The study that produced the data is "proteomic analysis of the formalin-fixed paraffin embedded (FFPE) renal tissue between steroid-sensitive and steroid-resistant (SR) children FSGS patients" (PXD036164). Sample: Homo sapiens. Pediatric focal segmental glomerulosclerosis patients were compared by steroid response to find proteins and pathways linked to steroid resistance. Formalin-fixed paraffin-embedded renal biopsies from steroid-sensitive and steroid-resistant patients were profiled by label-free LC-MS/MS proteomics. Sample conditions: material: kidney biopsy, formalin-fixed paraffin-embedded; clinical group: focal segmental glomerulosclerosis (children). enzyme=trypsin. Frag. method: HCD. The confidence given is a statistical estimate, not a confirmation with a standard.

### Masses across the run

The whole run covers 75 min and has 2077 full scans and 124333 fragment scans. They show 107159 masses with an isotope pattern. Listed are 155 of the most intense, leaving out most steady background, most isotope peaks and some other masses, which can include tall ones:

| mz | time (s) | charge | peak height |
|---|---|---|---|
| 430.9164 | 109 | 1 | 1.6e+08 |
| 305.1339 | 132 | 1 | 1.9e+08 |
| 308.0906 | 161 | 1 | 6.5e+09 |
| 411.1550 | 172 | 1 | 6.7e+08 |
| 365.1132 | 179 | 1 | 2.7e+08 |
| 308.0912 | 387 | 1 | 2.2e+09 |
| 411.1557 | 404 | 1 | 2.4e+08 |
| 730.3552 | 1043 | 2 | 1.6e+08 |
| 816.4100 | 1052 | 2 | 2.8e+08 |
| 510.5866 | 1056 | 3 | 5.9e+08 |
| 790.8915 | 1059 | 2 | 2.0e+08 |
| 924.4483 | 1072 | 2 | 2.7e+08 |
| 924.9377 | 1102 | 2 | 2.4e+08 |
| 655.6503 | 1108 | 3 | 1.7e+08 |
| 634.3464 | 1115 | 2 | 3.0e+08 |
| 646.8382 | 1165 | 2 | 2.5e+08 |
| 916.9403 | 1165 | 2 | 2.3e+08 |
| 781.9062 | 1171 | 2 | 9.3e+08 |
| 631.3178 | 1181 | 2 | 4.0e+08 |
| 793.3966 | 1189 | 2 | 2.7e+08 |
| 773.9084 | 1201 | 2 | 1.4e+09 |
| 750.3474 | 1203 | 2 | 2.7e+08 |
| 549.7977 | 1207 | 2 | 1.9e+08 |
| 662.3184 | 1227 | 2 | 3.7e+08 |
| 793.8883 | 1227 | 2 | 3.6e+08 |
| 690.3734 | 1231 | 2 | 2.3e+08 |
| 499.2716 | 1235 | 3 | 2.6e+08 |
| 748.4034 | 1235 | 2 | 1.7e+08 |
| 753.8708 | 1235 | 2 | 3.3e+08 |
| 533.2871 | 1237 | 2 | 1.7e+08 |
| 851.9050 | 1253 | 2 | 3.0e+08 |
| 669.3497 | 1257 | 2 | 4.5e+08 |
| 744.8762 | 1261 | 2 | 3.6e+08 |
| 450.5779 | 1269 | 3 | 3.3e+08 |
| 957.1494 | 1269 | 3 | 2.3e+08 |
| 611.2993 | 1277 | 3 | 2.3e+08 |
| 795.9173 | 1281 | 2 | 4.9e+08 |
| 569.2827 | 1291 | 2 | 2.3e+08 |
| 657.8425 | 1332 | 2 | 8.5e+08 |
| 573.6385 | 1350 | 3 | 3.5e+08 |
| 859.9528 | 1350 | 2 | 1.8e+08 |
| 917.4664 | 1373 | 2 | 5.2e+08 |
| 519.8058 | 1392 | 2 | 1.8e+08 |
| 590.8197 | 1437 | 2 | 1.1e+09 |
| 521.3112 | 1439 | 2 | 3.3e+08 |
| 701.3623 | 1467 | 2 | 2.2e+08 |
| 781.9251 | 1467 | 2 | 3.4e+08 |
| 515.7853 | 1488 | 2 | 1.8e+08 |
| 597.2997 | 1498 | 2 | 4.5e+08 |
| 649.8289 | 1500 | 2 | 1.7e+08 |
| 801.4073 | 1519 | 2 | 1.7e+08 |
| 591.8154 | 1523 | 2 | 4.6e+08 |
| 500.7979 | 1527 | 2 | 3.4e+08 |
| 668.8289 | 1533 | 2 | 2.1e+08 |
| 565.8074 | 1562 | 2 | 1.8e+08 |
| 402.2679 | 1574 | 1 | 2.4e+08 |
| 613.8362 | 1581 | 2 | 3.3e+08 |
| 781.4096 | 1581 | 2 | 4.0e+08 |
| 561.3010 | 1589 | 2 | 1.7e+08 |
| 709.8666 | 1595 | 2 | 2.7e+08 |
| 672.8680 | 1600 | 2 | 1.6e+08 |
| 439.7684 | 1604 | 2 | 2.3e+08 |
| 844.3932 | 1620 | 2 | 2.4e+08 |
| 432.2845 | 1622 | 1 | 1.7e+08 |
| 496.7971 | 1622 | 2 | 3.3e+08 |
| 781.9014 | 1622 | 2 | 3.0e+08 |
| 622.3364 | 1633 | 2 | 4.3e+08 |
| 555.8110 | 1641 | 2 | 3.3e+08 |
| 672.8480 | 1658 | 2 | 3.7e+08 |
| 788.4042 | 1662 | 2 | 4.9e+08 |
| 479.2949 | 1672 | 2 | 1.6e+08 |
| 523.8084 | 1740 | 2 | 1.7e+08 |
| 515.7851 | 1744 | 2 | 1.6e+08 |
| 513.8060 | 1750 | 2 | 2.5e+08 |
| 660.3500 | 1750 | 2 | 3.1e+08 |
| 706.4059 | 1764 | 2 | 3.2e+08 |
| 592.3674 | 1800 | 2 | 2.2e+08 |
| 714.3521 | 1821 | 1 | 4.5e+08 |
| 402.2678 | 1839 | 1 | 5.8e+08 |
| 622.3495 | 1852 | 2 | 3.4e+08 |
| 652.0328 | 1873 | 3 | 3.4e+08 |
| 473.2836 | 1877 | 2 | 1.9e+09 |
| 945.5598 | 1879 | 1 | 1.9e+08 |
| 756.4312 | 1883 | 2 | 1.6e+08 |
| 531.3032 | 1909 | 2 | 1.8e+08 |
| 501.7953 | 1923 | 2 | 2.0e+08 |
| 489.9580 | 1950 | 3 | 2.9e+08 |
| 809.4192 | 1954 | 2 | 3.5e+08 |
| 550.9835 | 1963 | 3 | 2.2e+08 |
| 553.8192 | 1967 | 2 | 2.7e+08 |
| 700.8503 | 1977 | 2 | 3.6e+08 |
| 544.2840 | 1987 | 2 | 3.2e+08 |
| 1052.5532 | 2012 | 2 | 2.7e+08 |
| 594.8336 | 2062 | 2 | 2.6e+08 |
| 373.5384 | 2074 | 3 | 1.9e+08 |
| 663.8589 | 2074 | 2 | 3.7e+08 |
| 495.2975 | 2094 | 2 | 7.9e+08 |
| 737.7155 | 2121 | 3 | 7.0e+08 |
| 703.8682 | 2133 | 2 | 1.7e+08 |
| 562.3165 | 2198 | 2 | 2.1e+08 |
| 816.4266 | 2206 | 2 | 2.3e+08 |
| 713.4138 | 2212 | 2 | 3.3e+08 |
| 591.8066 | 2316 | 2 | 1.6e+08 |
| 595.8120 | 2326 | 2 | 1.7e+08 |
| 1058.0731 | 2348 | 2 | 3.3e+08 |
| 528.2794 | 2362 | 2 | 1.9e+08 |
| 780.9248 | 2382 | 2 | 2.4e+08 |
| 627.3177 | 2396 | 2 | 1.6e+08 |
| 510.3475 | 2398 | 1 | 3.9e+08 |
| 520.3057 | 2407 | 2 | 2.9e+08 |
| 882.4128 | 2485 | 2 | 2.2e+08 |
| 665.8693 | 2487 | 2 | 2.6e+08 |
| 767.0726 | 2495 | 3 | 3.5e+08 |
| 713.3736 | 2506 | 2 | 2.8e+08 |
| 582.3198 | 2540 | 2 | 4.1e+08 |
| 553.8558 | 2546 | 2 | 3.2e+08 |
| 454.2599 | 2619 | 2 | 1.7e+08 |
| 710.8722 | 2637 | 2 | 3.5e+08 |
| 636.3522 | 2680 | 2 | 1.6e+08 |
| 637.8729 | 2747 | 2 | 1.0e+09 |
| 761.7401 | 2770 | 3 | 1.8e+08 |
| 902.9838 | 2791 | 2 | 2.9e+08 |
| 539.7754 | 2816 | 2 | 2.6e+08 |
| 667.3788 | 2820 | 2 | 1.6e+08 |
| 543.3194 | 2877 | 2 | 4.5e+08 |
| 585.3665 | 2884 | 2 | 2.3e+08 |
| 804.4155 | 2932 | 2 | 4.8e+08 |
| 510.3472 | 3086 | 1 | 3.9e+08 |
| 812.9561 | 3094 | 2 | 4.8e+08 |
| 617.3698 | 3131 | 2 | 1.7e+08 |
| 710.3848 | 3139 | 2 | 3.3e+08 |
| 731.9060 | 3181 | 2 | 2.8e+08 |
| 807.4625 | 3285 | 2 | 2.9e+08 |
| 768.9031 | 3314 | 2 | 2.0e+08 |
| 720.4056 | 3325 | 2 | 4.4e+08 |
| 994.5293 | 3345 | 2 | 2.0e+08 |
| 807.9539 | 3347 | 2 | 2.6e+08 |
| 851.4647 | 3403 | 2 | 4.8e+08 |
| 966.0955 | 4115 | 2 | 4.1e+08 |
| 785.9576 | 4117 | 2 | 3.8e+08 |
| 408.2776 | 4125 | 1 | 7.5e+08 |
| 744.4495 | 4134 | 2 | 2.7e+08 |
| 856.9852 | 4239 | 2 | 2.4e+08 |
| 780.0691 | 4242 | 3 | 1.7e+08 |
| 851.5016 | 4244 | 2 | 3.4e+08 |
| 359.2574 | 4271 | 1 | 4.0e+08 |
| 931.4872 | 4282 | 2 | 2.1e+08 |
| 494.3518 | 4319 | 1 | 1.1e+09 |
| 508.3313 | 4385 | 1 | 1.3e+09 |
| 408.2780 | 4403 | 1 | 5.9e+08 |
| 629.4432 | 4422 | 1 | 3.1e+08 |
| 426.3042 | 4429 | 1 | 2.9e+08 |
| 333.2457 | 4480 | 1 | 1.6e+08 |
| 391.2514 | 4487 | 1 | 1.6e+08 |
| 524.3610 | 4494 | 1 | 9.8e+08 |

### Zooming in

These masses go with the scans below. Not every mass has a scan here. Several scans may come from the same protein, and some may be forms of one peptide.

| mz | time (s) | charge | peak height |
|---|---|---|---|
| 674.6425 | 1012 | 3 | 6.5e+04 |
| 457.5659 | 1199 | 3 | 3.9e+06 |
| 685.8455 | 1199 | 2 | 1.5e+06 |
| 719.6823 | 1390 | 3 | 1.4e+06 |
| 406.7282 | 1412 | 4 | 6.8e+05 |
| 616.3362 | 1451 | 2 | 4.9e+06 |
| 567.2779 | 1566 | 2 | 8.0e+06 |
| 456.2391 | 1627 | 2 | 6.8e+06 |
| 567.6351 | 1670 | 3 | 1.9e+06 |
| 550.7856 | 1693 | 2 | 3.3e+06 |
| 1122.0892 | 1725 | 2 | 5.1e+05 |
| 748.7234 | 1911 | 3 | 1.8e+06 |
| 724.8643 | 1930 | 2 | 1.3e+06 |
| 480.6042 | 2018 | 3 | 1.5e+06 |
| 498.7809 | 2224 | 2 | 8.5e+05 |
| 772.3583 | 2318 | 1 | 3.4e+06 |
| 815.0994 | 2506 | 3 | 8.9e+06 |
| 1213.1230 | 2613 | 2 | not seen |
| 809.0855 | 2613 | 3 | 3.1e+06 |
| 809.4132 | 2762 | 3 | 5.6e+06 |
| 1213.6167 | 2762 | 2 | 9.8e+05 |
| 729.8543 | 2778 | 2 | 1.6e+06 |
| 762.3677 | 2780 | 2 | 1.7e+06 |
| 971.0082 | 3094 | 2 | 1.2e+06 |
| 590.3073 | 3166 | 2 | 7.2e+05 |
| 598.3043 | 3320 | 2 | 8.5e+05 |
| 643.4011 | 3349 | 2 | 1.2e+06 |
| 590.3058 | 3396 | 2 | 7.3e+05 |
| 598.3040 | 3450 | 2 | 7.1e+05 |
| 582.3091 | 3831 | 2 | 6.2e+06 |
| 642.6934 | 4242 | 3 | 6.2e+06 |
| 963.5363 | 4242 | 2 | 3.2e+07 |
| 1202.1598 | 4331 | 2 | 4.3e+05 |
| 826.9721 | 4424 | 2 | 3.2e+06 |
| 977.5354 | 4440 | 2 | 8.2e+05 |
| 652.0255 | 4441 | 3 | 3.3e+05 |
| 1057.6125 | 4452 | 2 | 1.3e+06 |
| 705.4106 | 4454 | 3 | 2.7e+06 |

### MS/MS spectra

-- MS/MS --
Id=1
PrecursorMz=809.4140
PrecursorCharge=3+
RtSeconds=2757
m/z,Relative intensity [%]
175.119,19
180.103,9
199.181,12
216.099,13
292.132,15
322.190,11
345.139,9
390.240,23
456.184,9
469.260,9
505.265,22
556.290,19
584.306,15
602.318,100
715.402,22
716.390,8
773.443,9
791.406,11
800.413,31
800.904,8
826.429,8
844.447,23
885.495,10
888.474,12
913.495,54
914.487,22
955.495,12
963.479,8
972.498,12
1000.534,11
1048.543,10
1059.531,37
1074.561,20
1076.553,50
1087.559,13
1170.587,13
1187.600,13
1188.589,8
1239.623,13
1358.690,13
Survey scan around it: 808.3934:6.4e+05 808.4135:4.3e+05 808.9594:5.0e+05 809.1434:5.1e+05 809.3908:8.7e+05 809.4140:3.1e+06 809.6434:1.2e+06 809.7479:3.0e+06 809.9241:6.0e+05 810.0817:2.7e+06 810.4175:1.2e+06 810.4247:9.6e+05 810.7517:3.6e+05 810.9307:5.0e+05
Marked peaks: {"y4": 390.240, "y5": 505.265, "y6": 602.318, "y7": 715.402, "y8": 844.447, "y9": 972.498, "y10": 1059.531, "y11": 1187.600, "b3": 322.190, "b4": 469.260, "b5": 556.290, "b7": 800.413, "b8": 913.495, "b9": 1076.553, "b10": 1239.623, "y6-H2O": 584.306, "y8-H2O": 826.429, "y9-NH3": 955.495, "y11-NH3": 1170.587, "internal QS": 216.099, "internal YQ": 292.132}
Assignment: LAHFSPFLYYQSQELPN[Deamidated]GSVK (prob. 99%)
Protein: Na(+)/H(+) exchange regulatory cofactor NHE-RF3 (PDZK1, Q5T2W1) (or a close relative)

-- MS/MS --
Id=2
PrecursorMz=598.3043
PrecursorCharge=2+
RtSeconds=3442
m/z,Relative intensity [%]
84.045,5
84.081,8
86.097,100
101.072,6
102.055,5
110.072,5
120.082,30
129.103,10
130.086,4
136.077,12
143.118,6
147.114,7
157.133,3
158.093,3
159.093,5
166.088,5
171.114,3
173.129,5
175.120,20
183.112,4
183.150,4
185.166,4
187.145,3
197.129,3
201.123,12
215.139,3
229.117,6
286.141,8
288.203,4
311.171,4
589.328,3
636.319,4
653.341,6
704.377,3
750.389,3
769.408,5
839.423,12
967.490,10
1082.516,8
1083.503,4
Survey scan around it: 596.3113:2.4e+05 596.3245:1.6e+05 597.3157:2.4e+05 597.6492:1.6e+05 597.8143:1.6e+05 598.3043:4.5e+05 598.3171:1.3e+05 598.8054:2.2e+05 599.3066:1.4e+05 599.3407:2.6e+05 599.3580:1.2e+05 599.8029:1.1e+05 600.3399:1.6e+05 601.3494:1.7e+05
Marked peaks: {"y1": 175.120, "y2": 288.203, "y4": 653.341, "y5": 839.423, "y7": 967.490, "y8": 1082.516, "b2": 229.117, "b3": 286.141, "y1-NH3": 158.093, "y4-NH3": 636.319, "a2": 201.123, "immonium L/I": 86.097, "immonium F": 120.082, "immonium W": 159.093}
Assignment: LDGAWW[Dioxidation]FLR (prob. 90%)
Protein: Tubulointerstitial nephritis antigen-like (TINAGL1, Q9GZM7)

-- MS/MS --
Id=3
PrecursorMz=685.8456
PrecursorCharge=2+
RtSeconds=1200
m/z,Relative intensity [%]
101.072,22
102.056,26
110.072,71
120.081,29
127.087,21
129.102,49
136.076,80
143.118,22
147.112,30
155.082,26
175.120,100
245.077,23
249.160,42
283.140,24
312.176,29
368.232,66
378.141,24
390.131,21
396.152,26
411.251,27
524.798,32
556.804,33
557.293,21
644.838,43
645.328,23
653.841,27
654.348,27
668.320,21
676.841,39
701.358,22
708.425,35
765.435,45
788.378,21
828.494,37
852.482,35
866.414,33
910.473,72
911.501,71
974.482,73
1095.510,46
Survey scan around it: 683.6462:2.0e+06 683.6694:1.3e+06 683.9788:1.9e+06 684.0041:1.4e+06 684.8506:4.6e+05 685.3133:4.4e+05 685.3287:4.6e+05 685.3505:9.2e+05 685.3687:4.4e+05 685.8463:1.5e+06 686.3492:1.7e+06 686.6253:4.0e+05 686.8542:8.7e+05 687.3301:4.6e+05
Marked peaks: {"y1": 175.120, "y7": 828.494, "y9^2": 556.804, "b3": 396.152, "y9-CH4SO^2": 524.798, "b3-H2O": 378.141, "a1": 102.056, "prec-CH4SO^2": 653.841, "prec-H2O^2": 676.841, "immonium Q": 101.072, "immonium H": 110.072, "prec-CH4SO^2 isotope": 654.348}
Assignment: EEHM[Oxidation]QVVDLVR (prob. 90%)
Protein: Na(+)/H(+) exchange regulatory cofactor NHE-RF3 (PDZK1, Q5T2W1)

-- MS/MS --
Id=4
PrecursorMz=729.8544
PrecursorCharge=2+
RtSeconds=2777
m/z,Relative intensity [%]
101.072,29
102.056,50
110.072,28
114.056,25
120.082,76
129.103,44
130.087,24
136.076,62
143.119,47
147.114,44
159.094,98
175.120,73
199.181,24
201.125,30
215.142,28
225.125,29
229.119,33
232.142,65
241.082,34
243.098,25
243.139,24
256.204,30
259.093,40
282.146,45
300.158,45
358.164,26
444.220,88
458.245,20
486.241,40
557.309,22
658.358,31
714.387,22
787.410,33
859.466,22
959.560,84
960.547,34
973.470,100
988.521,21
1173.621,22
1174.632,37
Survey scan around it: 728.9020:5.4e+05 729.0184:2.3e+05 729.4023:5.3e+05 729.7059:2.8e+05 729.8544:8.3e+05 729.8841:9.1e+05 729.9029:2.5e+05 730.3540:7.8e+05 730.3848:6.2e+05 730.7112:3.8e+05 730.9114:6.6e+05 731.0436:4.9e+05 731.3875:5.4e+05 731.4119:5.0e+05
Marked peaks: {"y1": 175.120, "y2": 232.142, "y4": 444.220, "y5": 557.309, "y6": 658.358, "y7": 787.410, "y9": 973.470, "b2": 243.139, "b3": 300.158, "b4": 486.241, "b2-H2O": 225.125, "b3-H2O": 282.146, "a2": 215.142, "a4": 458.245, "internal EE-H2O": 241.082, "internal EE": 259.093, "immonium E": 102.056, "immonium W": 159.094}
Assignment: [Formyl]-ITGWGEETLPDGR (prob. 90%)
Protein: Tubulointerstitial nephritis antigen-like (TINAGL1, Q9GZM7)

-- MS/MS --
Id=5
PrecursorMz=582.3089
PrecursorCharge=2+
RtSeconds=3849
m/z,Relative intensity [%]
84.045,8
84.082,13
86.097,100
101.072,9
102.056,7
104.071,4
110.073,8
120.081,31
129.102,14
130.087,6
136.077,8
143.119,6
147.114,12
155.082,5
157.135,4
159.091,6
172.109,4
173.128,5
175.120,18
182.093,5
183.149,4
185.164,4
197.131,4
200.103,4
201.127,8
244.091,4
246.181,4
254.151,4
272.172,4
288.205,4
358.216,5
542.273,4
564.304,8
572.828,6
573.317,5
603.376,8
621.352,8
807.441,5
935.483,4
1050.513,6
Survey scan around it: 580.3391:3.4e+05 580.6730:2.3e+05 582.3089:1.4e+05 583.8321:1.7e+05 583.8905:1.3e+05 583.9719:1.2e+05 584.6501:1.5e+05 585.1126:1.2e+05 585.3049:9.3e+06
Relative to scan 2, the neutral mass is about 31.99 Da lighter. The peaks in common include that scan's y1 and y2. Moved by the same mass: scan 2's y4 to 621.352, y5 to 807.441, y7 to 935.483, y8 to 1050.513.
Marked peaks: {"y1": 175.120, "y2": 288.205, "y4": 621.352, "y5": 807.441, "y7": 935.483, "y8": 1050.513, "a2": 201.127, "immonium L/I": 86.097, "immonium F": 120.081, "immonium W": 159.091}
Assignment: LDGAWWFLR (prob. 99%)
Protein: Tubulointerstitial nephritis antigen-like (TINAGL1, Q9GZM7)

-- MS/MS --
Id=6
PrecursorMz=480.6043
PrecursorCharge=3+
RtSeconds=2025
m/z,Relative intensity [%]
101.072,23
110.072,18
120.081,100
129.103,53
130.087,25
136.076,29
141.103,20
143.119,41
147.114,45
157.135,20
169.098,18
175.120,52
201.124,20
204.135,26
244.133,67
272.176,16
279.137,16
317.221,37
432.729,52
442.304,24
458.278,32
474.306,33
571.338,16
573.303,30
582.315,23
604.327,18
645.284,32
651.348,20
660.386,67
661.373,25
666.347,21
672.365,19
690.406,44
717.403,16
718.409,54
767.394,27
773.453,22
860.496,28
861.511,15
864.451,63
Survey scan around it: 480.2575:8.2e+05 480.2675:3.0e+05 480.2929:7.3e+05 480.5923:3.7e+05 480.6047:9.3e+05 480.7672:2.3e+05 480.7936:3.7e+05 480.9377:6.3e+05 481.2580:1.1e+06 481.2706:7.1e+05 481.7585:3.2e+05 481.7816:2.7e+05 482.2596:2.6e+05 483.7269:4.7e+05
Marked peaks: no assignments
Assignment: not identified

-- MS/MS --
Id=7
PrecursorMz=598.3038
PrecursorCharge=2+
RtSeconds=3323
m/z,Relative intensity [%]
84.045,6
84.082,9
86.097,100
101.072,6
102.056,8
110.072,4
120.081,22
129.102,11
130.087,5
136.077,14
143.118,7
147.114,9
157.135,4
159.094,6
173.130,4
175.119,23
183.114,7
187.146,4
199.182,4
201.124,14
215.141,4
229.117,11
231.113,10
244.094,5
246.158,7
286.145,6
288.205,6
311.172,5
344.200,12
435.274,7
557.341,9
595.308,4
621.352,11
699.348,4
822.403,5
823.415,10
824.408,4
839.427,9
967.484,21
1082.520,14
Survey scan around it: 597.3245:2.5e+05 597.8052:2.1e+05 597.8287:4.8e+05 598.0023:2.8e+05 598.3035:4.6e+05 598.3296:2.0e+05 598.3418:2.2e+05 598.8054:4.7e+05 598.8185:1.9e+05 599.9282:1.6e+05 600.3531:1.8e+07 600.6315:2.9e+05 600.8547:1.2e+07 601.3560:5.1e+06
Same precursor as scan 2, but 2 min earlier. A modification may sit on another residue here, which would move the fragments between the two sites. Recurring here: scan 2's b2, b3, y1, y2, y5, y7 and y8.
Marked peaks: {"y1": 175.119, "y2": 288.205, "y3": 435.274, "y4": 621.352, "y5": 839.427, "y7": 967.484, "y8": 1082.520, "b2": 229.117, "b3": 286.145, "y5-NH3": 822.403, "a2": 201.124, "internal DGA": 244.094, "immonium L/I": 86.097, "immonium F": 120.081, "immonium W": 159.094}
Assignment: LDGAW[Dioxidation]WFLR (prob. 85%)
Protein: Tubulointerstitial nephritis antigen-like (TINAGL1, Q9GZM7)

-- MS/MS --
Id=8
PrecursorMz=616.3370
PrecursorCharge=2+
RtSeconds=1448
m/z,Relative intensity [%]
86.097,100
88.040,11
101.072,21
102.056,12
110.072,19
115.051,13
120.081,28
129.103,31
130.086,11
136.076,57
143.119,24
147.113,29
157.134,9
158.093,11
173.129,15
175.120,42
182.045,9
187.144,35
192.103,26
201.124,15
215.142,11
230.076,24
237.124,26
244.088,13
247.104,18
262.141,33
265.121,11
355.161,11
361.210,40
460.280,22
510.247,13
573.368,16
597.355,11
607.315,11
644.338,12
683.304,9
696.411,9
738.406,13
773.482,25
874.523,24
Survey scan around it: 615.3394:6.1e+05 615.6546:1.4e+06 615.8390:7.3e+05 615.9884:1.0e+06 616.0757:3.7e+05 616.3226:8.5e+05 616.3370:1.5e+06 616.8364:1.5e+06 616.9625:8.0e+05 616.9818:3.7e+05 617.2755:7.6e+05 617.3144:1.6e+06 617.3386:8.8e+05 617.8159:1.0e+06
Marked peaks: {"y1": 147.113, "y2": 262.141, "y3": 361.210, "y4": 460.280, "y5": 573.368, "y7": 773.482, "y8": 874.523, "b2": 115.051, "b3": 230.076, "y1-H2O": 129.103, "y1-NH3": 130.086, "internal SL-CO": 173.129, "internal SL": 201.124, "immonium L/I": 86.097, "immonium D": 88.040, "immonium Q": 101.072}
Assignment: GGDQTSLLVVDK (prob. 99%)
Protein: Na(+)/H(+) exchange regulatory cofactor NHE-RF3 (PDZK1, Q5T2W1) (or a close relative)

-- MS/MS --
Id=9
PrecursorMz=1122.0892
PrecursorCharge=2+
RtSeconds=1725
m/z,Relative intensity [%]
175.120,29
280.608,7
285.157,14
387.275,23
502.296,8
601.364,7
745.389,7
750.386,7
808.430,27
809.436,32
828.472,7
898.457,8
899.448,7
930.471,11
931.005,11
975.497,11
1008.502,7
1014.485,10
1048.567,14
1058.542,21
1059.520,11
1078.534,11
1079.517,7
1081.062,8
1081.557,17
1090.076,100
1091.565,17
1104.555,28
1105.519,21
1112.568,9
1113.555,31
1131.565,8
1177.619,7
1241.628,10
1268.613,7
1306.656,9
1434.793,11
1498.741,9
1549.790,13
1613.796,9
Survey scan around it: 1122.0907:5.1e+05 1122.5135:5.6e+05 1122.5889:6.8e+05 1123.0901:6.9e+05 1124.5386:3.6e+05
Marked peaks: {"y1": 175.120, "y3": 387.275, "y4": 502.296, "y5": 601.364, "y9": 1112.568, "y10": 1241.628, "y12": 1498.741, "y13": 1613.796, "y15^2": 930.471, "y17^2": 1008.502, "b3": 285.157, "b7": 745.389, "b10": 1131.565, "b11": 1268.613, "y13-CH4SO": 1549.790, "prec-CH4SO^2": 1090.076, "prec-NH3^2": 1113.555}
Assignment: INGVFVDKEEHM[Oxidation]QVVDLVR (prob. 99%)
Protein: Na(+)/H(+) exchange regulatory cofactor NHE-RF3 (PDZK1, Q5T2W1)

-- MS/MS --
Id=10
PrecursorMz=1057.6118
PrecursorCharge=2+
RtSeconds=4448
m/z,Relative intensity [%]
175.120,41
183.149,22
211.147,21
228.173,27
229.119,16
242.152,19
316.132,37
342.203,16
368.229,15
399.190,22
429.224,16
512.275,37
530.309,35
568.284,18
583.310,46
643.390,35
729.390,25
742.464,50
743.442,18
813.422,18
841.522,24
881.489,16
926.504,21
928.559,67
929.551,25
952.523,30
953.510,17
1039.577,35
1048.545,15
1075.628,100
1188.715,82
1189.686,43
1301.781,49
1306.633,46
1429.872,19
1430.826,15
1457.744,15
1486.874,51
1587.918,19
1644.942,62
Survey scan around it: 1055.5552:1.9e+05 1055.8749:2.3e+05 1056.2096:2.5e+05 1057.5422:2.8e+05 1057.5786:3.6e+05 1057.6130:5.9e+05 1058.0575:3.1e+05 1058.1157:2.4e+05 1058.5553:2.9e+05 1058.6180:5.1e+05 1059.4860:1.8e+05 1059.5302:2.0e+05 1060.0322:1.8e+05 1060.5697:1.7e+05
Marked peaks: {"y1": 175.120, "y4": 530.309, "y5": 643.390, "y6": 742.464, "y7": 841.522, "y8": 928.559, "y9": 1075.628, "y10": 1188.715, "y11": 1301.781, "y12": 1429.872, "y13": 1486.874, "y14": 1587.918, "y15": 1644.942, "b2": 229.119, "b3": 342.203, "b8": 813.422, "b9": 926.504, "b10": 1039.577, "internal IQ": 242.152}
Assignment: LDIQGTGQLLFSVVINQLR (prob. 99%)
Protein: Polymeric immunoglobulin receptor (PIGR, P01833)

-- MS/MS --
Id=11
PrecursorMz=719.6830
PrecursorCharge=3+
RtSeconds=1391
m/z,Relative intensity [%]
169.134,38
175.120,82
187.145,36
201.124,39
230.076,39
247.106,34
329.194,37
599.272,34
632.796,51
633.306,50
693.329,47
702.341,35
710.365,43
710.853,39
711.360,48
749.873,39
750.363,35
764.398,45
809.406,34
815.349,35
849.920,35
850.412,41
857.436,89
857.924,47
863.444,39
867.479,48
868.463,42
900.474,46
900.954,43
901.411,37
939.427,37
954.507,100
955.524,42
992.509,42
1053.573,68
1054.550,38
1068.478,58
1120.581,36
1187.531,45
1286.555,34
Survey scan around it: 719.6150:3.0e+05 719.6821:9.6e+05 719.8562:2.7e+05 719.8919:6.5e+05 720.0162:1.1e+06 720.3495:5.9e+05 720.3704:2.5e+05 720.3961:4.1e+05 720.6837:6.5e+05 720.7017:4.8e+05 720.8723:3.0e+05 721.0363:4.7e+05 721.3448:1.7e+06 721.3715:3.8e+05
Relative to scan 8, this peptide measures about 925.37 Da heavier. The peaks in common include that scan's b3. Moved by the same mass: scan 8's y2 to 1187.531 (y9 here), y3 to 1286.555 (y10 here).
Marked peaks: {"y1": 175.120, "y4": 599.272, "y6": 815.349, "y9": 1187.531, "y10": 1286.555, "y11^2": 693.329, "y12^2": 749.873, "y14^2": 849.920, "b3": 230.076, "b17-H2O^2": 901.411}
Assignment: GGDQTSLLVVDKETDNM[Oxidation]YR (prob. 90%)
Protein: Na(+)/H(+) exchange regulatory cofactor NHE-RF3 (PDZK1, Q5T2W1) (or a close relative)

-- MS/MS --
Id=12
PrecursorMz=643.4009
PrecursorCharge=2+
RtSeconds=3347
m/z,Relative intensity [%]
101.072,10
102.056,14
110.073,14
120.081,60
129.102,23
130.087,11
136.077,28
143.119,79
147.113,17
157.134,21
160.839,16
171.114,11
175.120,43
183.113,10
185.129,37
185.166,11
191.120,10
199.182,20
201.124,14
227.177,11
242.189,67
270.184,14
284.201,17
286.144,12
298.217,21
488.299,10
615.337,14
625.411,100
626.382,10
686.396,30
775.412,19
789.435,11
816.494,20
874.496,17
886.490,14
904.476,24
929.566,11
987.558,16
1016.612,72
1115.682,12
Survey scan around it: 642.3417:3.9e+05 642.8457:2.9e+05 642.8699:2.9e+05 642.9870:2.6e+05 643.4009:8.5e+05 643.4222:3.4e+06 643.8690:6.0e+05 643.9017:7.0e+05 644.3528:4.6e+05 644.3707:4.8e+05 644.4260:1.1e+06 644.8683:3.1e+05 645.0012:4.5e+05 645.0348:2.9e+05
Marked peaks: {"y1": 175.120, "y7": 816.494, "y8": 929.566, "y9": 1016.612, "y10": 1115.682, "b1": 171.114, "b2": 270.184, "a1": 143.119, "a2": 242.189}
Assignment: [Carbamidomethyl]-LVSLTLNLVTR (prob. 85%)
Protein: Polymeric immunoglobulin receptor (PIGR, P01833)

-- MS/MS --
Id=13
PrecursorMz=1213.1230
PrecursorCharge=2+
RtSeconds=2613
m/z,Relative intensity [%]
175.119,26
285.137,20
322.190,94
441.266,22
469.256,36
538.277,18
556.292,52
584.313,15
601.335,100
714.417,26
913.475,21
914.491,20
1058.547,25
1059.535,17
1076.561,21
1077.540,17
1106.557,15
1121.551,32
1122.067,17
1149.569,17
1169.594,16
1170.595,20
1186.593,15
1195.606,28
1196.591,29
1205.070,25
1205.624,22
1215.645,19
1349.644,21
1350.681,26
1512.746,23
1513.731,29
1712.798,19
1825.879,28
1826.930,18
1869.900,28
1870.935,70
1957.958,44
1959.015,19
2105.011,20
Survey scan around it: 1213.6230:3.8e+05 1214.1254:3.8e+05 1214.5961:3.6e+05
Relative to scan 1, this peptide measures about 0.99 Da lighter. The peaks in common include scan 1's b3, b4, b5, b8 and b9. Shifted by that mass: that scan's y6 to 601.335, y7 to 714.417, y10 to 1058.547, y11 to 1186.593.
Marked peaks: {"y6": 601.335, "y7": 714.417, "y10": 1058.547, "y11": 1186.593, "y12": 1349.644, "y13": 1512.746, "b3": 322.190, "b4": 469.256, "b5": 556.292, "b8": 913.475, "b9": 1076.561, "y6-NH3": 584.313, "y11-NH3": 1169.594, "b5-H2O": 538.277, "a4": 441.266, "internal HF": 285.137, "y11-NH3 isotope": 1170.595}
Assignment: LAHFSPFLYYQSQELPNGSVK (prob. 90%)
Protein: Na(+)/H(+) exchange regulatory cofactor NHE-RF3 (PDZK1, Q5T2W1) (or a close relative)

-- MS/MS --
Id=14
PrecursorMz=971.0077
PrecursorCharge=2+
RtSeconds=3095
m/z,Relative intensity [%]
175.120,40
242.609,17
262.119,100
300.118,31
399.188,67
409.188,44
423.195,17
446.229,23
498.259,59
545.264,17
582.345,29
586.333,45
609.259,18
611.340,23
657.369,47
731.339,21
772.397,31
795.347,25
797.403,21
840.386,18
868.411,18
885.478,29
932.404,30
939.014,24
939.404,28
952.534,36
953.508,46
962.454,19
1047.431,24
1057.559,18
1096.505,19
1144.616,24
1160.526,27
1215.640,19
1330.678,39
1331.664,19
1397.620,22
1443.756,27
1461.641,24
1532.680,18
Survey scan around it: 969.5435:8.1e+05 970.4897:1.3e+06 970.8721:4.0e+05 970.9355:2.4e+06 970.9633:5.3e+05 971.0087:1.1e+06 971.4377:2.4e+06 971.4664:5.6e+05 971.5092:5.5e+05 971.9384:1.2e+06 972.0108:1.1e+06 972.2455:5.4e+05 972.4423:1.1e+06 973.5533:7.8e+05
Marked peaks: {"y1": 175.120, "y5": 586.333, "y6": 657.369, "y7": 772.397, "y8": 885.478, "y10": 1057.559, "y11": 1144.616, "y12": 1215.640, "y13": 1330.678, "y14": 1443.756, "b3": 300.118, "b4": 399.188, "b5": 498.259, "b6": 611.340, "b8": 797.403}
Assignment: [Formyl]-SSPVVIDASTAIDAPSNLR (prob. 85%)
Protein: Fibronectin (FN1, P02751)

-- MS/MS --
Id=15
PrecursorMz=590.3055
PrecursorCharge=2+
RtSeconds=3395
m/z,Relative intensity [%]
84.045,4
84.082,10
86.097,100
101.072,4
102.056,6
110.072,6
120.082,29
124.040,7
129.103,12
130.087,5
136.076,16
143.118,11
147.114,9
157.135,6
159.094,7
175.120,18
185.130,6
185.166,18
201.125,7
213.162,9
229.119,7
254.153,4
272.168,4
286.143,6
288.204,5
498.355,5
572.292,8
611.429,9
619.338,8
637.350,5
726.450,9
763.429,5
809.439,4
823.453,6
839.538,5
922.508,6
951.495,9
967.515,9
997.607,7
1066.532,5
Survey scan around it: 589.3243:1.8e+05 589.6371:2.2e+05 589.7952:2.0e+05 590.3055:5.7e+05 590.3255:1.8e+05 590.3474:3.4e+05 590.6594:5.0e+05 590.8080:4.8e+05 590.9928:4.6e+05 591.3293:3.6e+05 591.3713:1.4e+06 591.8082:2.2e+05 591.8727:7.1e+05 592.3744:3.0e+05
Relative to scan 5, the neutral mass is about 15.99 Da heavier. Shared peaks include that scan's y1 and y2. Shifted by that mass: scan 5's y4 to 637.350, y7 to 951.495.
Marked peaks: {"y1": 175.120, "y2": 288.204, "y4": 637.350, "y7": 951.495, "y8": 1066.532, "b2": 229.119, "b3": 286.143, "y4-H2O": 619.338, "a2": 201.125, "immonium L/I": 86.097, "immonium F": 120.082, "immonium W": 159.094}
Assignment: LDGAWW[Oxidation]FLR (prob. 70%)
Protein: Tubulointerstitial nephritis antigen-like (TINAGL1, Q9GZM7), if the peptide is right

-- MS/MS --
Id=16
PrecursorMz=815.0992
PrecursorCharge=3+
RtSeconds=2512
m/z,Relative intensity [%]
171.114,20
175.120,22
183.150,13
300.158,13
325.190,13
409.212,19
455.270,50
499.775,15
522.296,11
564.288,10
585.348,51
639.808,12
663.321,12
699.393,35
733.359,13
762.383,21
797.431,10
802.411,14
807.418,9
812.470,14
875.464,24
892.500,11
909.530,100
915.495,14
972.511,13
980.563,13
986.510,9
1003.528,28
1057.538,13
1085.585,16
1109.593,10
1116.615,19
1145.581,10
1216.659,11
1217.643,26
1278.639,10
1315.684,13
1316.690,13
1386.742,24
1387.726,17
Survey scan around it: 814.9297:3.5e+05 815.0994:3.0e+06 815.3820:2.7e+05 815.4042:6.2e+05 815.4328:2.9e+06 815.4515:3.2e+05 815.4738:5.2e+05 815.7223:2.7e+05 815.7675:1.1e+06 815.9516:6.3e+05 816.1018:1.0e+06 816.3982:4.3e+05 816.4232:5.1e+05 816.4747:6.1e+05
Marked peaks: {"y1": 175.120, "y9": 1057.538, "b6": 699.393}
Assignment: LTIELEVRTEAESGLLFYMAR picked at isotope +2 (prob. 35%); LELM[Oxidation]DIIAENVLSEDRRGPTR (prob. 10%)
Another sequence also explains some of the peaks.
Protein: Laminin subunit alpha-2 (LAMA2, P24043), if the peptide is right

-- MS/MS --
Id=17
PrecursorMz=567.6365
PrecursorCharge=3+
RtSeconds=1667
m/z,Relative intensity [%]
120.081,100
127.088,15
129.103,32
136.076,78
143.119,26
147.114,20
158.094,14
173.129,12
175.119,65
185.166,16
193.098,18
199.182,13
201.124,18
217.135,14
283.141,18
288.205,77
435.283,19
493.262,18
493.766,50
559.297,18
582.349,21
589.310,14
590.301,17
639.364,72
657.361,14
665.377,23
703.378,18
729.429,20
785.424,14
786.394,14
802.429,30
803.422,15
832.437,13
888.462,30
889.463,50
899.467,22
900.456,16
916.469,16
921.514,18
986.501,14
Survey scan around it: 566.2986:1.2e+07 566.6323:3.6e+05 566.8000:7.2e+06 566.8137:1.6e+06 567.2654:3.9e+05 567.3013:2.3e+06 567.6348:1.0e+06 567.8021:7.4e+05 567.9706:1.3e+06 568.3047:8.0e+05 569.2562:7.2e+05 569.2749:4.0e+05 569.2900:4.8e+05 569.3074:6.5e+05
Marked peaks: {"y1": 175.119, "y2": 288.205, "y4": 582.349, "y5": 639.364, "y6": 802.429, "y7": 916.469, "b2": 201.124, "b6": 657.361, "b7": 785.424, "b8": 899.467, "y1-NH3": 158.094, "a2": 173.129, "immonium F": 120.081, "immonium Y": 136.076}
Assignment: LSK[Methyl]QEGQNYGFFLR (prob. 65%); LSKQE[Methyl]GQNYGFFLR (prob. 20%)
The site of the modification is ambiguous.
Protein: Na(+)/H(+) exchange regulatory cofactor NHE-RF3 (PDZK1, Q5T2W1)

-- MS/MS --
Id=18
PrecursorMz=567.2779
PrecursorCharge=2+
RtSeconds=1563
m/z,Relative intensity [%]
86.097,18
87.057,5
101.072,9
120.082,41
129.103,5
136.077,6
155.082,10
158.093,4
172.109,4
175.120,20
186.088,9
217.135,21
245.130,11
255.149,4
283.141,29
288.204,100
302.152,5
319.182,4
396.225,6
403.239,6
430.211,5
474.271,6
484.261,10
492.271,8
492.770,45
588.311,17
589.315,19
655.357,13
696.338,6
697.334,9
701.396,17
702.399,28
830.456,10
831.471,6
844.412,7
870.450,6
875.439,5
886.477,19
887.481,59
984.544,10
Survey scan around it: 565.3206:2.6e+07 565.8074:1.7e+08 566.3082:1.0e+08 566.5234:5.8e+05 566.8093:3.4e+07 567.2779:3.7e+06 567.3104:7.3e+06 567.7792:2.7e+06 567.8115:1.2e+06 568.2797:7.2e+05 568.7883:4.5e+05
Marked peaks: {"y1": 175.120, "y2": 288.204, "y5": 655.357, "y7": 875.439, "y1-NH3": 158.093, "immonium L/I": 86.097, "immonium N": 87.057, "immonium F": 120.082, "immonium Y": 136.077}
Assignment: GSNGYGFYLR (prob. 90%)
Protein: Na(+)/H(+) exchange regulatory cofactor NHE-RF3 (PDZK1, Q5T2W1) (or a close relative)
Apparently also in the isolation window: FPGQLNADLR, charge 2, m/z 565.81; its peaks: b2 245.130, b3 302.152, b4 430.211, y4 474.271, y5 588.311, y6 701.396, y8 886.477

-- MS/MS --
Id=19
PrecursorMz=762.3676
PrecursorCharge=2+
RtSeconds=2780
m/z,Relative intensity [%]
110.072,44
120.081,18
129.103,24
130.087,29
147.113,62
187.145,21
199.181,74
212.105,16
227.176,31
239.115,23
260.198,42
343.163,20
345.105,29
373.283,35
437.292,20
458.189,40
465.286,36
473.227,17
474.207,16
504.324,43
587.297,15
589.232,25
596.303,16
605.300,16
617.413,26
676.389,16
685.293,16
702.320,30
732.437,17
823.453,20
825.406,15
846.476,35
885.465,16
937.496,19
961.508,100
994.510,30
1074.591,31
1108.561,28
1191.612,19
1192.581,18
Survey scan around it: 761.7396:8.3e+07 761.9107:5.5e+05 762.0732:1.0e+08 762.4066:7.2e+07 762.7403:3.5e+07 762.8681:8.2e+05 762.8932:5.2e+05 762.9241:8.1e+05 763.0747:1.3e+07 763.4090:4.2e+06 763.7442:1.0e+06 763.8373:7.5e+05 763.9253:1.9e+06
Marked peaks: no assignments
Assignment: unassigned
Several fragments fit a peptide of similar m/z: IITHPNFNGNTLDNDIMLIK, charge 3, m/z 761.74; its peaks: y1 147.113, b2 227.176, y2 260.198, y3 373.283, y4 504.324, y6 732.437, y7 846.476, y8 961.508, b9 994.510, y9 1074.591, b10 1108.561

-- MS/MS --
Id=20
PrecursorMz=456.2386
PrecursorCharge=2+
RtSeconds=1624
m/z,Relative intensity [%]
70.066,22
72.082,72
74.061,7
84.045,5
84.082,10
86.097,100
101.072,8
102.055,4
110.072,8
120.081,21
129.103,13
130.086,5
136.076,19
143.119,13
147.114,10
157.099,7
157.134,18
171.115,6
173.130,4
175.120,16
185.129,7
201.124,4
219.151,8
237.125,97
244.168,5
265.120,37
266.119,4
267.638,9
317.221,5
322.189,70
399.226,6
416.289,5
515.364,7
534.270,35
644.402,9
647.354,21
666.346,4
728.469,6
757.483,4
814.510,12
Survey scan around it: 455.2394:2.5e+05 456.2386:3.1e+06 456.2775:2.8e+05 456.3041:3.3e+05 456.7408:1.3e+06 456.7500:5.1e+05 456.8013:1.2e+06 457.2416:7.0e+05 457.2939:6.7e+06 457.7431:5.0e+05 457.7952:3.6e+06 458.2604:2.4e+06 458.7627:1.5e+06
Marked peaks: {"y1": 175.120, "y2": 322.189, "y4": 534.270, "y4^2": 267.638, "y5": 647.354, "b2": 265.120, "a1": 74.061, "a2": 237.125, "immonium P": 70.066, "immonium L/I": 86.097, "immonium F": 120.081, "immonium Y": 136.076}
Assignment: TYLPDFR (prob. 95%)
Protein: GDP-L-fucose synthase (GFUS, Q13630)

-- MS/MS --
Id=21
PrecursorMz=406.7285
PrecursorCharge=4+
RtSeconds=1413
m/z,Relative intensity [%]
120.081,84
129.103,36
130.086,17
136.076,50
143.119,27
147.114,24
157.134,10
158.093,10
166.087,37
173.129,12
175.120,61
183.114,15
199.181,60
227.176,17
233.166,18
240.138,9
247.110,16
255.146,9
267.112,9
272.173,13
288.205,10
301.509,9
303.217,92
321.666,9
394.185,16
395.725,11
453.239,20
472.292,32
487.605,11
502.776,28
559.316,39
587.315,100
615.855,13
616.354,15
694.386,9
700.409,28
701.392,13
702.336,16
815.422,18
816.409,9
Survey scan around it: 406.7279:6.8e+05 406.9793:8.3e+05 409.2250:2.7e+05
Marked peaks: {"y1": 175.120, "y2": 303.217, "y6^2": 395.725, "y7^2": 453.239, "y8^2": 502.776, "y9^2": 559.316, "y10^2": 615.855, "b2": 247.110, "b3": 394.185, "y1-NH3": 158.093, "b2-CH4SO": 183.114, "b6-H2O": 701.392, "immonium F": 120.081, "y10^2 isotope": 616.354}
Assignment: VM[Oxidation]FLLVDK[Methyl]ETDKR (prob. 55%); VM[Oxidation]FLLVDKE[Methyl]TDKR (prob. 15%); VM[Oxidation]FLLVDKETD[Methyl]KR (prob. 10%)
The site of the modification is ambiguous.
Protein: Na(+)/H(+) exchange regulatory cofactor NHE-RF3 (PDZK1, Q5T2W1) (or a close relative)

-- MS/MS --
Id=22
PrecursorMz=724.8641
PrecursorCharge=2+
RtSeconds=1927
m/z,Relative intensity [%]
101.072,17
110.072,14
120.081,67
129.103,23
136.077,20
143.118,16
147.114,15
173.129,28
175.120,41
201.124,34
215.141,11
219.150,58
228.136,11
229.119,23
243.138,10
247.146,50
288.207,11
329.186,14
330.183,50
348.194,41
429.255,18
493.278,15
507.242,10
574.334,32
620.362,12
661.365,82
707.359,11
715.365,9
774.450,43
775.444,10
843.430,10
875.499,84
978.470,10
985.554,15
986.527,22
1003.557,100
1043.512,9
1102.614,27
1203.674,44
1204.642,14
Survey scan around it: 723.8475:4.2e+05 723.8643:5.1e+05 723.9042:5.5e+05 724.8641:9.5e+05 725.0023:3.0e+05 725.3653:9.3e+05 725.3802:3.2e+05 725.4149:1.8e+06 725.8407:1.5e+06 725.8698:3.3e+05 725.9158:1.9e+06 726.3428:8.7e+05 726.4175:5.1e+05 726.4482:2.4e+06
Marked peaks: {"y1": 175.120, "y4": 507.242, "y9": 978.470, "b2": 229.119, "y8-CH4SO": 843.430, "y10-CH4SO": 1043.512, "a2": 201.124, "immonium Q": 101.072}
Assignment: DLIEAADTIGQM[Oxidation]R (prob. 90%)
Protein: Conserved oligomeric Golgi complex subunit 1 (COG1, Q8WTW3)
Apparently also in the isolation window: FVTVQTISGTGALR, charge 2, m/z 725.41; its peaks: b2 247.146, b3 348.194, y6 574.334, y7 661.365, y8 774.450, y9 875.499, y10 1003.557, y11 1102.614, y12 1203.674

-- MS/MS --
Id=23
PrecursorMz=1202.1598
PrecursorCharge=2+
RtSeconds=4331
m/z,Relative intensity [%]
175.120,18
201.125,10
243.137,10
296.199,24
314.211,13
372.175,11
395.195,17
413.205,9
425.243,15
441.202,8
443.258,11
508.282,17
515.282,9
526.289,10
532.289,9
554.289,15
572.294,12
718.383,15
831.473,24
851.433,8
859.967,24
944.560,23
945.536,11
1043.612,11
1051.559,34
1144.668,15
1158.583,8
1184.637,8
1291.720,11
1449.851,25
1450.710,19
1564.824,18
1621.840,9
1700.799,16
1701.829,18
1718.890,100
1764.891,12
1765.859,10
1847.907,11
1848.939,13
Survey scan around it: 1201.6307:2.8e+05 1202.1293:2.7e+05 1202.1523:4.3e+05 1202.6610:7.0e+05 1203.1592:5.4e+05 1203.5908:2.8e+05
Marked peaks: {"y1": 175.120, "y6": 718.383, "y7": 831.473, "y8": 944.560, "y9": 1043.612, "y10": 1144.668, "y11": 1291.720, "y14": 1564.824, "y15": 1621.840, "y16": 1718.890, "y16^2": 859.967, "b2": 201.125, "b3": 314.211, "y16-NH3^2": 851.433, "b3-H2O": 296.199, "internal LEE": 372.175}
Assignment: LSLLEEPGN[Deamidated]GTFTVILNQLTSR (prob. 80%)
Protein: Polymeric immunoglobulin receptor (PIGR, P01833), if the peptide is right

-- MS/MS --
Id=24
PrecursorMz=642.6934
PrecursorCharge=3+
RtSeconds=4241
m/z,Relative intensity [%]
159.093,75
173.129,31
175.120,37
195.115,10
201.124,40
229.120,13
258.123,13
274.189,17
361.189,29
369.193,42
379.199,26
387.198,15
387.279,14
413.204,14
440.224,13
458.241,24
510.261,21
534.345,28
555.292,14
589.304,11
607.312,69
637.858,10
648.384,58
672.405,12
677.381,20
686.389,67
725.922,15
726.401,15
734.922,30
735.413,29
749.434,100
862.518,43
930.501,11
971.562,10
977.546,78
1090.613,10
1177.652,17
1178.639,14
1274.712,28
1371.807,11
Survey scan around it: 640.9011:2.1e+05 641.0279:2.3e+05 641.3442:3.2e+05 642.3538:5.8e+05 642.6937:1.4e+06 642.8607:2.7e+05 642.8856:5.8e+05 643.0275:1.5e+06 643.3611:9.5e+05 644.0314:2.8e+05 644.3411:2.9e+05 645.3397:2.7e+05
Marked peaks: {"y1": 175.120, "y2": 274.189, "y4": 534.345, "y5": 648.384, "y6": 749.434, "y7": 862.518, "y8": 977.546, "y10": 1177.652, "y11": 1274.712, "y11^2": 637.858, "y12^2": 686.389, "y13^2": 734.922, "b2": 201.124, "b3": 387.198, "b4": 458.241, "b5": 555.292, "y12-H2O^2": 677.381, "y13-NH3^2": 726.401, "b3-H2O": 369.193, "b4-H2O": 440.224, "a2": 173.129, "internal PP": 195.115, "internal ID": 229.120, "internal WA": 258.123, "internal PPPS": 379.199, "internal PSID": 413.204, "internal PPSID": 510.261, "internal PPPSID": 607.312, "immonium W": 159.093}
Assignment: VTWAPPPSIDLTNFLVR (prob. 99%)
Protein: Fibronectin (FN1, P02751)

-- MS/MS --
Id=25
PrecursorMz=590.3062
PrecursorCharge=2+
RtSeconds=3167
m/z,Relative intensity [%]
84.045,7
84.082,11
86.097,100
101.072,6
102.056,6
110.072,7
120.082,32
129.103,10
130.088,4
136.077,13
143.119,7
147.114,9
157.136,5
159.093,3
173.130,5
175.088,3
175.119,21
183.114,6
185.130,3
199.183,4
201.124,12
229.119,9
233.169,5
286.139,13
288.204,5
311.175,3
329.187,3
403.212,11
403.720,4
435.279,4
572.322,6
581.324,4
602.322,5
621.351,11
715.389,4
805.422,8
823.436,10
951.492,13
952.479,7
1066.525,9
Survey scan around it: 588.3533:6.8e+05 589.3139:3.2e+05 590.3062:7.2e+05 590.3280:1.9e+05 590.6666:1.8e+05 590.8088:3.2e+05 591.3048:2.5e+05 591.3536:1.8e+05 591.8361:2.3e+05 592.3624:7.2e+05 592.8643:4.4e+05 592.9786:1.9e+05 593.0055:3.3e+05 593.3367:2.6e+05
Compared with scan 5, this peptide measures about 15.99 Da heavier. Shared peaks include that scan's y1, y2 and y4. Moved by the same mass: scan 5's y5 to 823.436, y7 to 951.492, y8 to 1066.525.
Marked peaks: {"y1": 175.119, "y2": 288.204, "y3": 435.279, "y4": 621.351, "y4^2": 311.175, "y5": 823.436, "y7": 951.492, "y8": 1066.525, "b2": 229.119, "b3": 286.139, "a2": 201.124, "immonium L/I": 86.097, "immonium F": 120.082, "immonium W": 159.093}
Assignment: LDGAW[Oxidation]WFLR (prob. 75%)
Protein: Tubulointerstitial nephritis antigen-like (TINAGL1, Q9GZM7), if the peptide is right

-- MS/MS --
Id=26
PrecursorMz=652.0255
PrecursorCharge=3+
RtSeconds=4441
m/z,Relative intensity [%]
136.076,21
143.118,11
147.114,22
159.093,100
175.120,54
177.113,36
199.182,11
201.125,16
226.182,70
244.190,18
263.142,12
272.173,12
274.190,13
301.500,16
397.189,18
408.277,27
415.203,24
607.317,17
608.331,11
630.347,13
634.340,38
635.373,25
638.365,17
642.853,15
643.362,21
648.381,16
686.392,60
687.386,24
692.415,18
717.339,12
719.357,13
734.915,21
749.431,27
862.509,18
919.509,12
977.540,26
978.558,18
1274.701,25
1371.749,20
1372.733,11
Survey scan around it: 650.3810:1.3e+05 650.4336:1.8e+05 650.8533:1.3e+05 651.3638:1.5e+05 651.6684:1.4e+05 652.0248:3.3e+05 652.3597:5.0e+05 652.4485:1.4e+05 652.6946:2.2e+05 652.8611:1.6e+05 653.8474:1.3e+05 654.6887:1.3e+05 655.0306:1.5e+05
Compared with scan 24, the neutral mass is about 28.00 Da heavier. The peaks in common include scan 24's y2, y5, y6, y7, y8, y11, y12^2 and y13^2. Shifted by that mass: that scan's b3 to 415.203.
Marked peaks: {"y1": 175.120, "y2": 274.190, "y5": 648.381, "y6": 749.431, "y7": 862.509, "y8": 977.540, "y11": 1274.701, "y12": 1371.749, "y12^2": 686.392, "y13^2": 734.915, "b3": 415.203, "b3-H2O": 397.189, "a2": 201.125, "immonium W": 159.093}
Assignment: [Formyl]-VTWAPPPSIDLTNFLVR (prob. 55%)
Protein: Fibronectin (FN1, P02751), if the peptide is right

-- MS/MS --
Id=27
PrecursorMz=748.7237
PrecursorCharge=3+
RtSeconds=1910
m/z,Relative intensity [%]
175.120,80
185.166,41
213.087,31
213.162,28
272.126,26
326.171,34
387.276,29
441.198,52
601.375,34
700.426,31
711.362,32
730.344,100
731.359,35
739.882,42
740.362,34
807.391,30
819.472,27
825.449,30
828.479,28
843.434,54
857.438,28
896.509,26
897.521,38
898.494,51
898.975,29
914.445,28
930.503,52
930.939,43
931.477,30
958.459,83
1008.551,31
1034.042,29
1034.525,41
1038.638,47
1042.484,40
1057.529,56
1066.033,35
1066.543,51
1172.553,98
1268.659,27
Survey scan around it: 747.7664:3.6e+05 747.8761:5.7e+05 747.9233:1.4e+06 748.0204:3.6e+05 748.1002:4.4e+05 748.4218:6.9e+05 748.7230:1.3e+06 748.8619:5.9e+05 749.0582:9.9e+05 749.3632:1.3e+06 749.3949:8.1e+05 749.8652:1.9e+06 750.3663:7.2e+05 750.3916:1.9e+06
Relative to scan 9, the neutral mass is about 0.99 Da heavier. The peaks in common include scan 9's y1, y3 and y5.
Marked peaks: {"y1": 175.120, "y3": 387.276, "y5": 601.375, "y6": 700.426, "y7": 828.479, "y13^2": 807.391, "y18^2": 1066.033, "y18-NH3^2": 1057.529, "b8-NH3": 857.438, "internal N[Deamidated]GV": 272.126, "y18^2 isotope": 1066.543}
Assignment: IN[Deamidated]GVFVDKEEHM[Oxidation]QVVDLVR (prob. 60%); INGVFVDKEEHM[Oxidation]Q[Deamidated]VVDLVR (prob. 5%)
The site of the modification is ambiguous.
Protein: Na(+)/H(+) exchange regulatory cofactor NHE-RF3 (PDZK1, Q5T2W1), if the peptide is right

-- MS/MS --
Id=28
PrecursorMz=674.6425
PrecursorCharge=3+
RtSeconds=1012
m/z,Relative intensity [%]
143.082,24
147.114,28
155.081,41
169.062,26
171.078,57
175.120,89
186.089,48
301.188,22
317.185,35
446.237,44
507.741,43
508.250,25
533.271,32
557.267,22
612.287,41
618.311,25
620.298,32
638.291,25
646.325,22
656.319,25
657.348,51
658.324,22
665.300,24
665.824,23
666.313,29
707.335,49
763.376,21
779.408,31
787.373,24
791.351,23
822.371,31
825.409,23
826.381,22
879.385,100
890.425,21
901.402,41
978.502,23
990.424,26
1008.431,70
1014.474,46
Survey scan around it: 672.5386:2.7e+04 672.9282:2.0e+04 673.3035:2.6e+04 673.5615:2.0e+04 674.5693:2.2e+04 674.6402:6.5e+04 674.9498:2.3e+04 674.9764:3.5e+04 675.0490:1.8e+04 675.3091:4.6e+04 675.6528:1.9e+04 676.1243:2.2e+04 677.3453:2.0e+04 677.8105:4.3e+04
Marked peaks: {"y1": 175.120, "y4": 446.237, "y5": 533.271, "y6": 620.298, "y7": 707.335, "y8": 822.371, "y9": 879.385, "y10": 1008.431, "b5": 557.267, "b8": 901.402, "b9": 1014.474, "y10-H2O": 990.424}
Assignment: IQEDATENIEGDSSSPSSR (prob. 99%)
Protein: V-type proton ATPase 116 kDa subunit a 4 (ATP6V0A4, Q9HBG4)

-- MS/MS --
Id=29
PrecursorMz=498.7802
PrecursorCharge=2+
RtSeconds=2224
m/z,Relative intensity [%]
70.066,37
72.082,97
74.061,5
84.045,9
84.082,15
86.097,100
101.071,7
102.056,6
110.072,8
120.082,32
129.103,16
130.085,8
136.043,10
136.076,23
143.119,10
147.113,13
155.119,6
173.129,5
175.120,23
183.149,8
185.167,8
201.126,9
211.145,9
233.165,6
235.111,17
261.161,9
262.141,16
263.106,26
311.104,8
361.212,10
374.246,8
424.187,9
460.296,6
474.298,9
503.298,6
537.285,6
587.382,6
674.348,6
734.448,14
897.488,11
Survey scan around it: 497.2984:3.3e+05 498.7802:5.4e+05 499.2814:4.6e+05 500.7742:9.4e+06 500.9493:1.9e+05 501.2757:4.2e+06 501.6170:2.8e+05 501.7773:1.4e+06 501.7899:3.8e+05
Marked peaks: {"y1": 147.113, "y2": 262.141, "y3": 361.212, "y4": 474.298, "y5": 587.382, "y6": 734.448, "y7": 897.488, "b2": 263.106, "y1-H2O": 129.103, "y1-NH3": 130.085, "a2": 235.111, "internal FL-CO": 233.165, "internal FL": 261.161, "internal FLL": 374.246, "immonium V": 72.082, "immonium K-NH3": 84.082, "immonium L/I": 86.097, "immonium F": 120.082}
Assignment: VM[Dioxidation]FLLVDK (prob. 90%)
Protein: Na(+)/H(+) exchange regulatory cofactor NHE-RF3 (PDZK1, Q5T2W1) (or a close relative)

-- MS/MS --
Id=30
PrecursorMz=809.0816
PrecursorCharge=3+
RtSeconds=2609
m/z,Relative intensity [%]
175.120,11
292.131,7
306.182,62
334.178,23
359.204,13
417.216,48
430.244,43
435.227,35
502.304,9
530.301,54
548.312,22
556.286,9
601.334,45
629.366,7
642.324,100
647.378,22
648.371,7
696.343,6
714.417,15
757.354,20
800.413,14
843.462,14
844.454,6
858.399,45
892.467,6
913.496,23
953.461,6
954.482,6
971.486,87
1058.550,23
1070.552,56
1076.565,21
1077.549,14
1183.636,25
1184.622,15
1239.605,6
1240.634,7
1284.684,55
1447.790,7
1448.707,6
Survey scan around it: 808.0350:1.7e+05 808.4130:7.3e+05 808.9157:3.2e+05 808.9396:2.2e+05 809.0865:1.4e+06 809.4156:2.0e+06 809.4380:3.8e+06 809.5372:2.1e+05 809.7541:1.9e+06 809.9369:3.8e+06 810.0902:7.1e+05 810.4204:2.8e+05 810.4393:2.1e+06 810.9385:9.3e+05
Same neutral mass as scan 13, at another charge and at about the same time. Shared peaks include that scan's b5, b8, b9, y6, y7 and y10.
Marked peaks: {"y6": 601.334, "y7": 714.417, "y8": 843.462, "y10": 1058.550, "b5": 556.286, "b7": 800.413, "b8": 913.496, "b9": 1076.565, "y9-NH3": 954.482}
Assignment: LAHFSPFLYYQSQELPNGSVK (prob. 90%)
Protein: Na(+)/H(+) exchange regulatory cofactor NHE-RF3 (PDZK1, Q5T2W1) (or a close relative)

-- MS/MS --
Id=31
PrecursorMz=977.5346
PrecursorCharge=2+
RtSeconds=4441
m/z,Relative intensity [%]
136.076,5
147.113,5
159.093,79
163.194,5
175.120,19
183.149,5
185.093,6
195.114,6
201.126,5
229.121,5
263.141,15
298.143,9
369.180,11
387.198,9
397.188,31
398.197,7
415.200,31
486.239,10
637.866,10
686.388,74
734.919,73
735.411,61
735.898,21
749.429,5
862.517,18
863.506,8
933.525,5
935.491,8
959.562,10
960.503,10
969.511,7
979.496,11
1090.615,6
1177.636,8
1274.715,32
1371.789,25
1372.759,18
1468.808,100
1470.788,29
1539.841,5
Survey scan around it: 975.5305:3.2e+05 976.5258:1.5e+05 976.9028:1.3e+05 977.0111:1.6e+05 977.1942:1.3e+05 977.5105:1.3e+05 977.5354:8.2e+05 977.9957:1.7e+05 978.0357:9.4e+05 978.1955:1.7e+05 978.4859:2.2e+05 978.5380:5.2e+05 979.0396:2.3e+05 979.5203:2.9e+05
Relative to scan 24, the neutral mass is about 28.00 Da heavier. Recurring here: that scan's y1, y6, y7, y10, y11, y11^2, y12^2 and y13^2. Shifted by that mass: scan 24's b2 to 229.121, b3 to 415.200, b4 to 486.239.
Marked peaks: {"y1": 175.120, "y6": 749.429, "y7": 862.517, "y9": 1090.615, "y10": 1177.636, "y11": 1274.715, "y11^2": 637.866, "y12": 1371.789, "y12^2": 686.388, "y13": 1468.808, "y13^2": 734.919, "y14": 1539.841, "b2": 229.121, "b3": 415.200, "b4": 486.239, "y8-NH3": 960.503, "b3-H2O": 397.188, "a2": 201.126, "a3": 387.198, "internal PS": 185.093, "internal PP": 195.114, "immonium W": 159.093}
Assignment: [Formyl]-VTWAPPPSIDLTNFLVR (prob. 70%); VT[Formyl]WAPPPSIDLTNFLVR (prob. 5%)
The site of the modification is ambiguous.
Protein: Fibronectin (FN1, P02751), if the peptide is right

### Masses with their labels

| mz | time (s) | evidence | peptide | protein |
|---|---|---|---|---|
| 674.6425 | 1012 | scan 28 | IQEDATENIEGDSSSPSSR | ATP6V0A4 |
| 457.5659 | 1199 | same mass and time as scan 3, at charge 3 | EEHM[Oxidation]QVVDLVR | PDZK1 |
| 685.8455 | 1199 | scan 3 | EEHM[Oxidation]QVVDLVR | PDZK1 |
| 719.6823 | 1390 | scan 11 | GGDQTSLLVVDKETDNM[Oxidation]YR | PDZK1 (or a close relative) |
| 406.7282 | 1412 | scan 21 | VM[Oxidation]FLLVDK[Methyl]ETDKR (site uncertain) | PDZK1 (or a close relative) |
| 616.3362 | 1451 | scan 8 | GGDQTSLLVVDK | PDZK1 (or a close relative) |
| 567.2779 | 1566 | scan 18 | GSNGYGFYLR | PDZK1 (or a close relative) |
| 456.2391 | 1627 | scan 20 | TYLPDFR | GFUS |
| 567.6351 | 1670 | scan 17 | LSK[Methyl]QEGQNYGFFLR (site uncertain) | PDZK1 |
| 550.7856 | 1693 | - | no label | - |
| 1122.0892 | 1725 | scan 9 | INGVFVDKEEHM[Oxidation]QVVDLVR | PDZK1 |
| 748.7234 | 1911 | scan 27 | IN[Deamidated]GVFVDKEEHM[Oxidation]QVVDLVR (uncertain) | PDZK1, if the peptide is right |
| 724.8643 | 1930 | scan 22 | DLIEAADTIGQM[Oxidation]R | COG1 |
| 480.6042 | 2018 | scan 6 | no label | - |
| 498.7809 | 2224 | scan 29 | VM[Dioxidation]FLLVDK | PDZK1 (or a close relative) |
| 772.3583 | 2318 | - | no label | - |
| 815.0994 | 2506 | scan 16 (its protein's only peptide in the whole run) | LTIELEVRTEAESGLLFYMAR picked at isotope +2 (only a guess) | LAMA2, if the peptide is right (rests on one peptide) |
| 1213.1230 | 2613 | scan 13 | LAHFSPFLYYQSQELPNGSVK | PDZK1 (or a close relative) |
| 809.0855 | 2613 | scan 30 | LAHFSPFLYYQSQELPNGSVK | PDZK1 (or a close relative) |
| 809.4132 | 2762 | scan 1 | LAHFSPFLYYQSQELPN[Deamidated]GSVK | PDZK1 (or a close relative) |
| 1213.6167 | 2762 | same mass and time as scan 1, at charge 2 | LAHFSPFLYYQSQELPN[Deamidated]GSVK | PDZK1 (or a close relative) |
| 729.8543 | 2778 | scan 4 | [Formyl]-ITGWGEETLPDGR | TINAGL1 |
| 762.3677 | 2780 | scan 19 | no label | - |
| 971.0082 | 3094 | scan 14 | [Formyl]-SSPVVIDASTAIDAPSNLR | FN1 |
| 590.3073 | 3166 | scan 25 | LDGAW[Oxidation]WFLR (uncertain) | TINAGL1, if the peptide is right |
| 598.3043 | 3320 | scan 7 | LDGAW[Dioxidation]WFLR | TINAGL1 |
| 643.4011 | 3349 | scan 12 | [Carbamidomethyl]-LVSLTLNLVTR | PIGR |
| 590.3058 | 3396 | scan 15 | LDGAWW[Oxidation]FLR (uncertain) | TINAGL1, if the peptide is right |
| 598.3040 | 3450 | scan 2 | LDGAWW[Dioxidation]FLR | TINAGL1 |
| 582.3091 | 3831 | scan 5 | LDGAWWFLR | TINAGL1 |
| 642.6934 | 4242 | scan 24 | VTWAPPPSIDLTNFLVR | FN1 |
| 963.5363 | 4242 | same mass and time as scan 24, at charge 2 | VTWAPPPSIDLTNFLVR | FN1 |
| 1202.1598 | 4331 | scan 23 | LSLLEEPGN[Deamidated]GTFTVILNQLTSR (uncertain) | PIGR, if the peptide is right |
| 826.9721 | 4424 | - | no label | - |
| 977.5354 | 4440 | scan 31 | [Formyl]-VTWAPPPSIDLTNFLVR (uncertain) | FN1, if the peptide is right |
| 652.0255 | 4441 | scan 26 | [Formyl]-VTWAPPPSIDLTNFLVR (uncertain) | FN1, if the peptide is right |
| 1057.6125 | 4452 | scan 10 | LDIQGTGQLLFSVVINQLR | PIGR |
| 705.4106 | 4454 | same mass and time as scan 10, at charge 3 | LDIQGTGQLLFSVVINQLR | PIGR |

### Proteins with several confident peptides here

- Scans 1, 3, 8, 9, 11, 13, 17, 18, 21, 29 and 30: 9 peptides of Na(+)/H(+) exchange regulatory cofactor NHE-RF3 (PDZK1, Q5T2W1). These scans cover residues 12-25, 58-76, 207-219, 249-258 and 311-350 of its 519 residues. 6 of the peptides could also come from a close relative. Scan 27 may belong here too.
- Scans 2, 4, 5 and 7: 2 peptides of Tubulointerstitial nephritis antigen-like (TINAGL1, Q9GZM7). These scans cover residues 275-283 and 404-416 of its 467 residues. Scans 15 and 25 may belong here too.
- Scans 10 and 12: 2 peptides of Polymeric immunoglobulin receptor (PIGR, P01833). These scans cover residues 193-211 and 526-536 of its 764 residues. Scan 23 may belong here too.
- Scans 14 and 24: 2 peptides of Fibronectin (FN1, P02751). These scans cover residues 1376-1392 and 1983-2001 of its 2477 residues. Scans 26 and 31 may belong here too.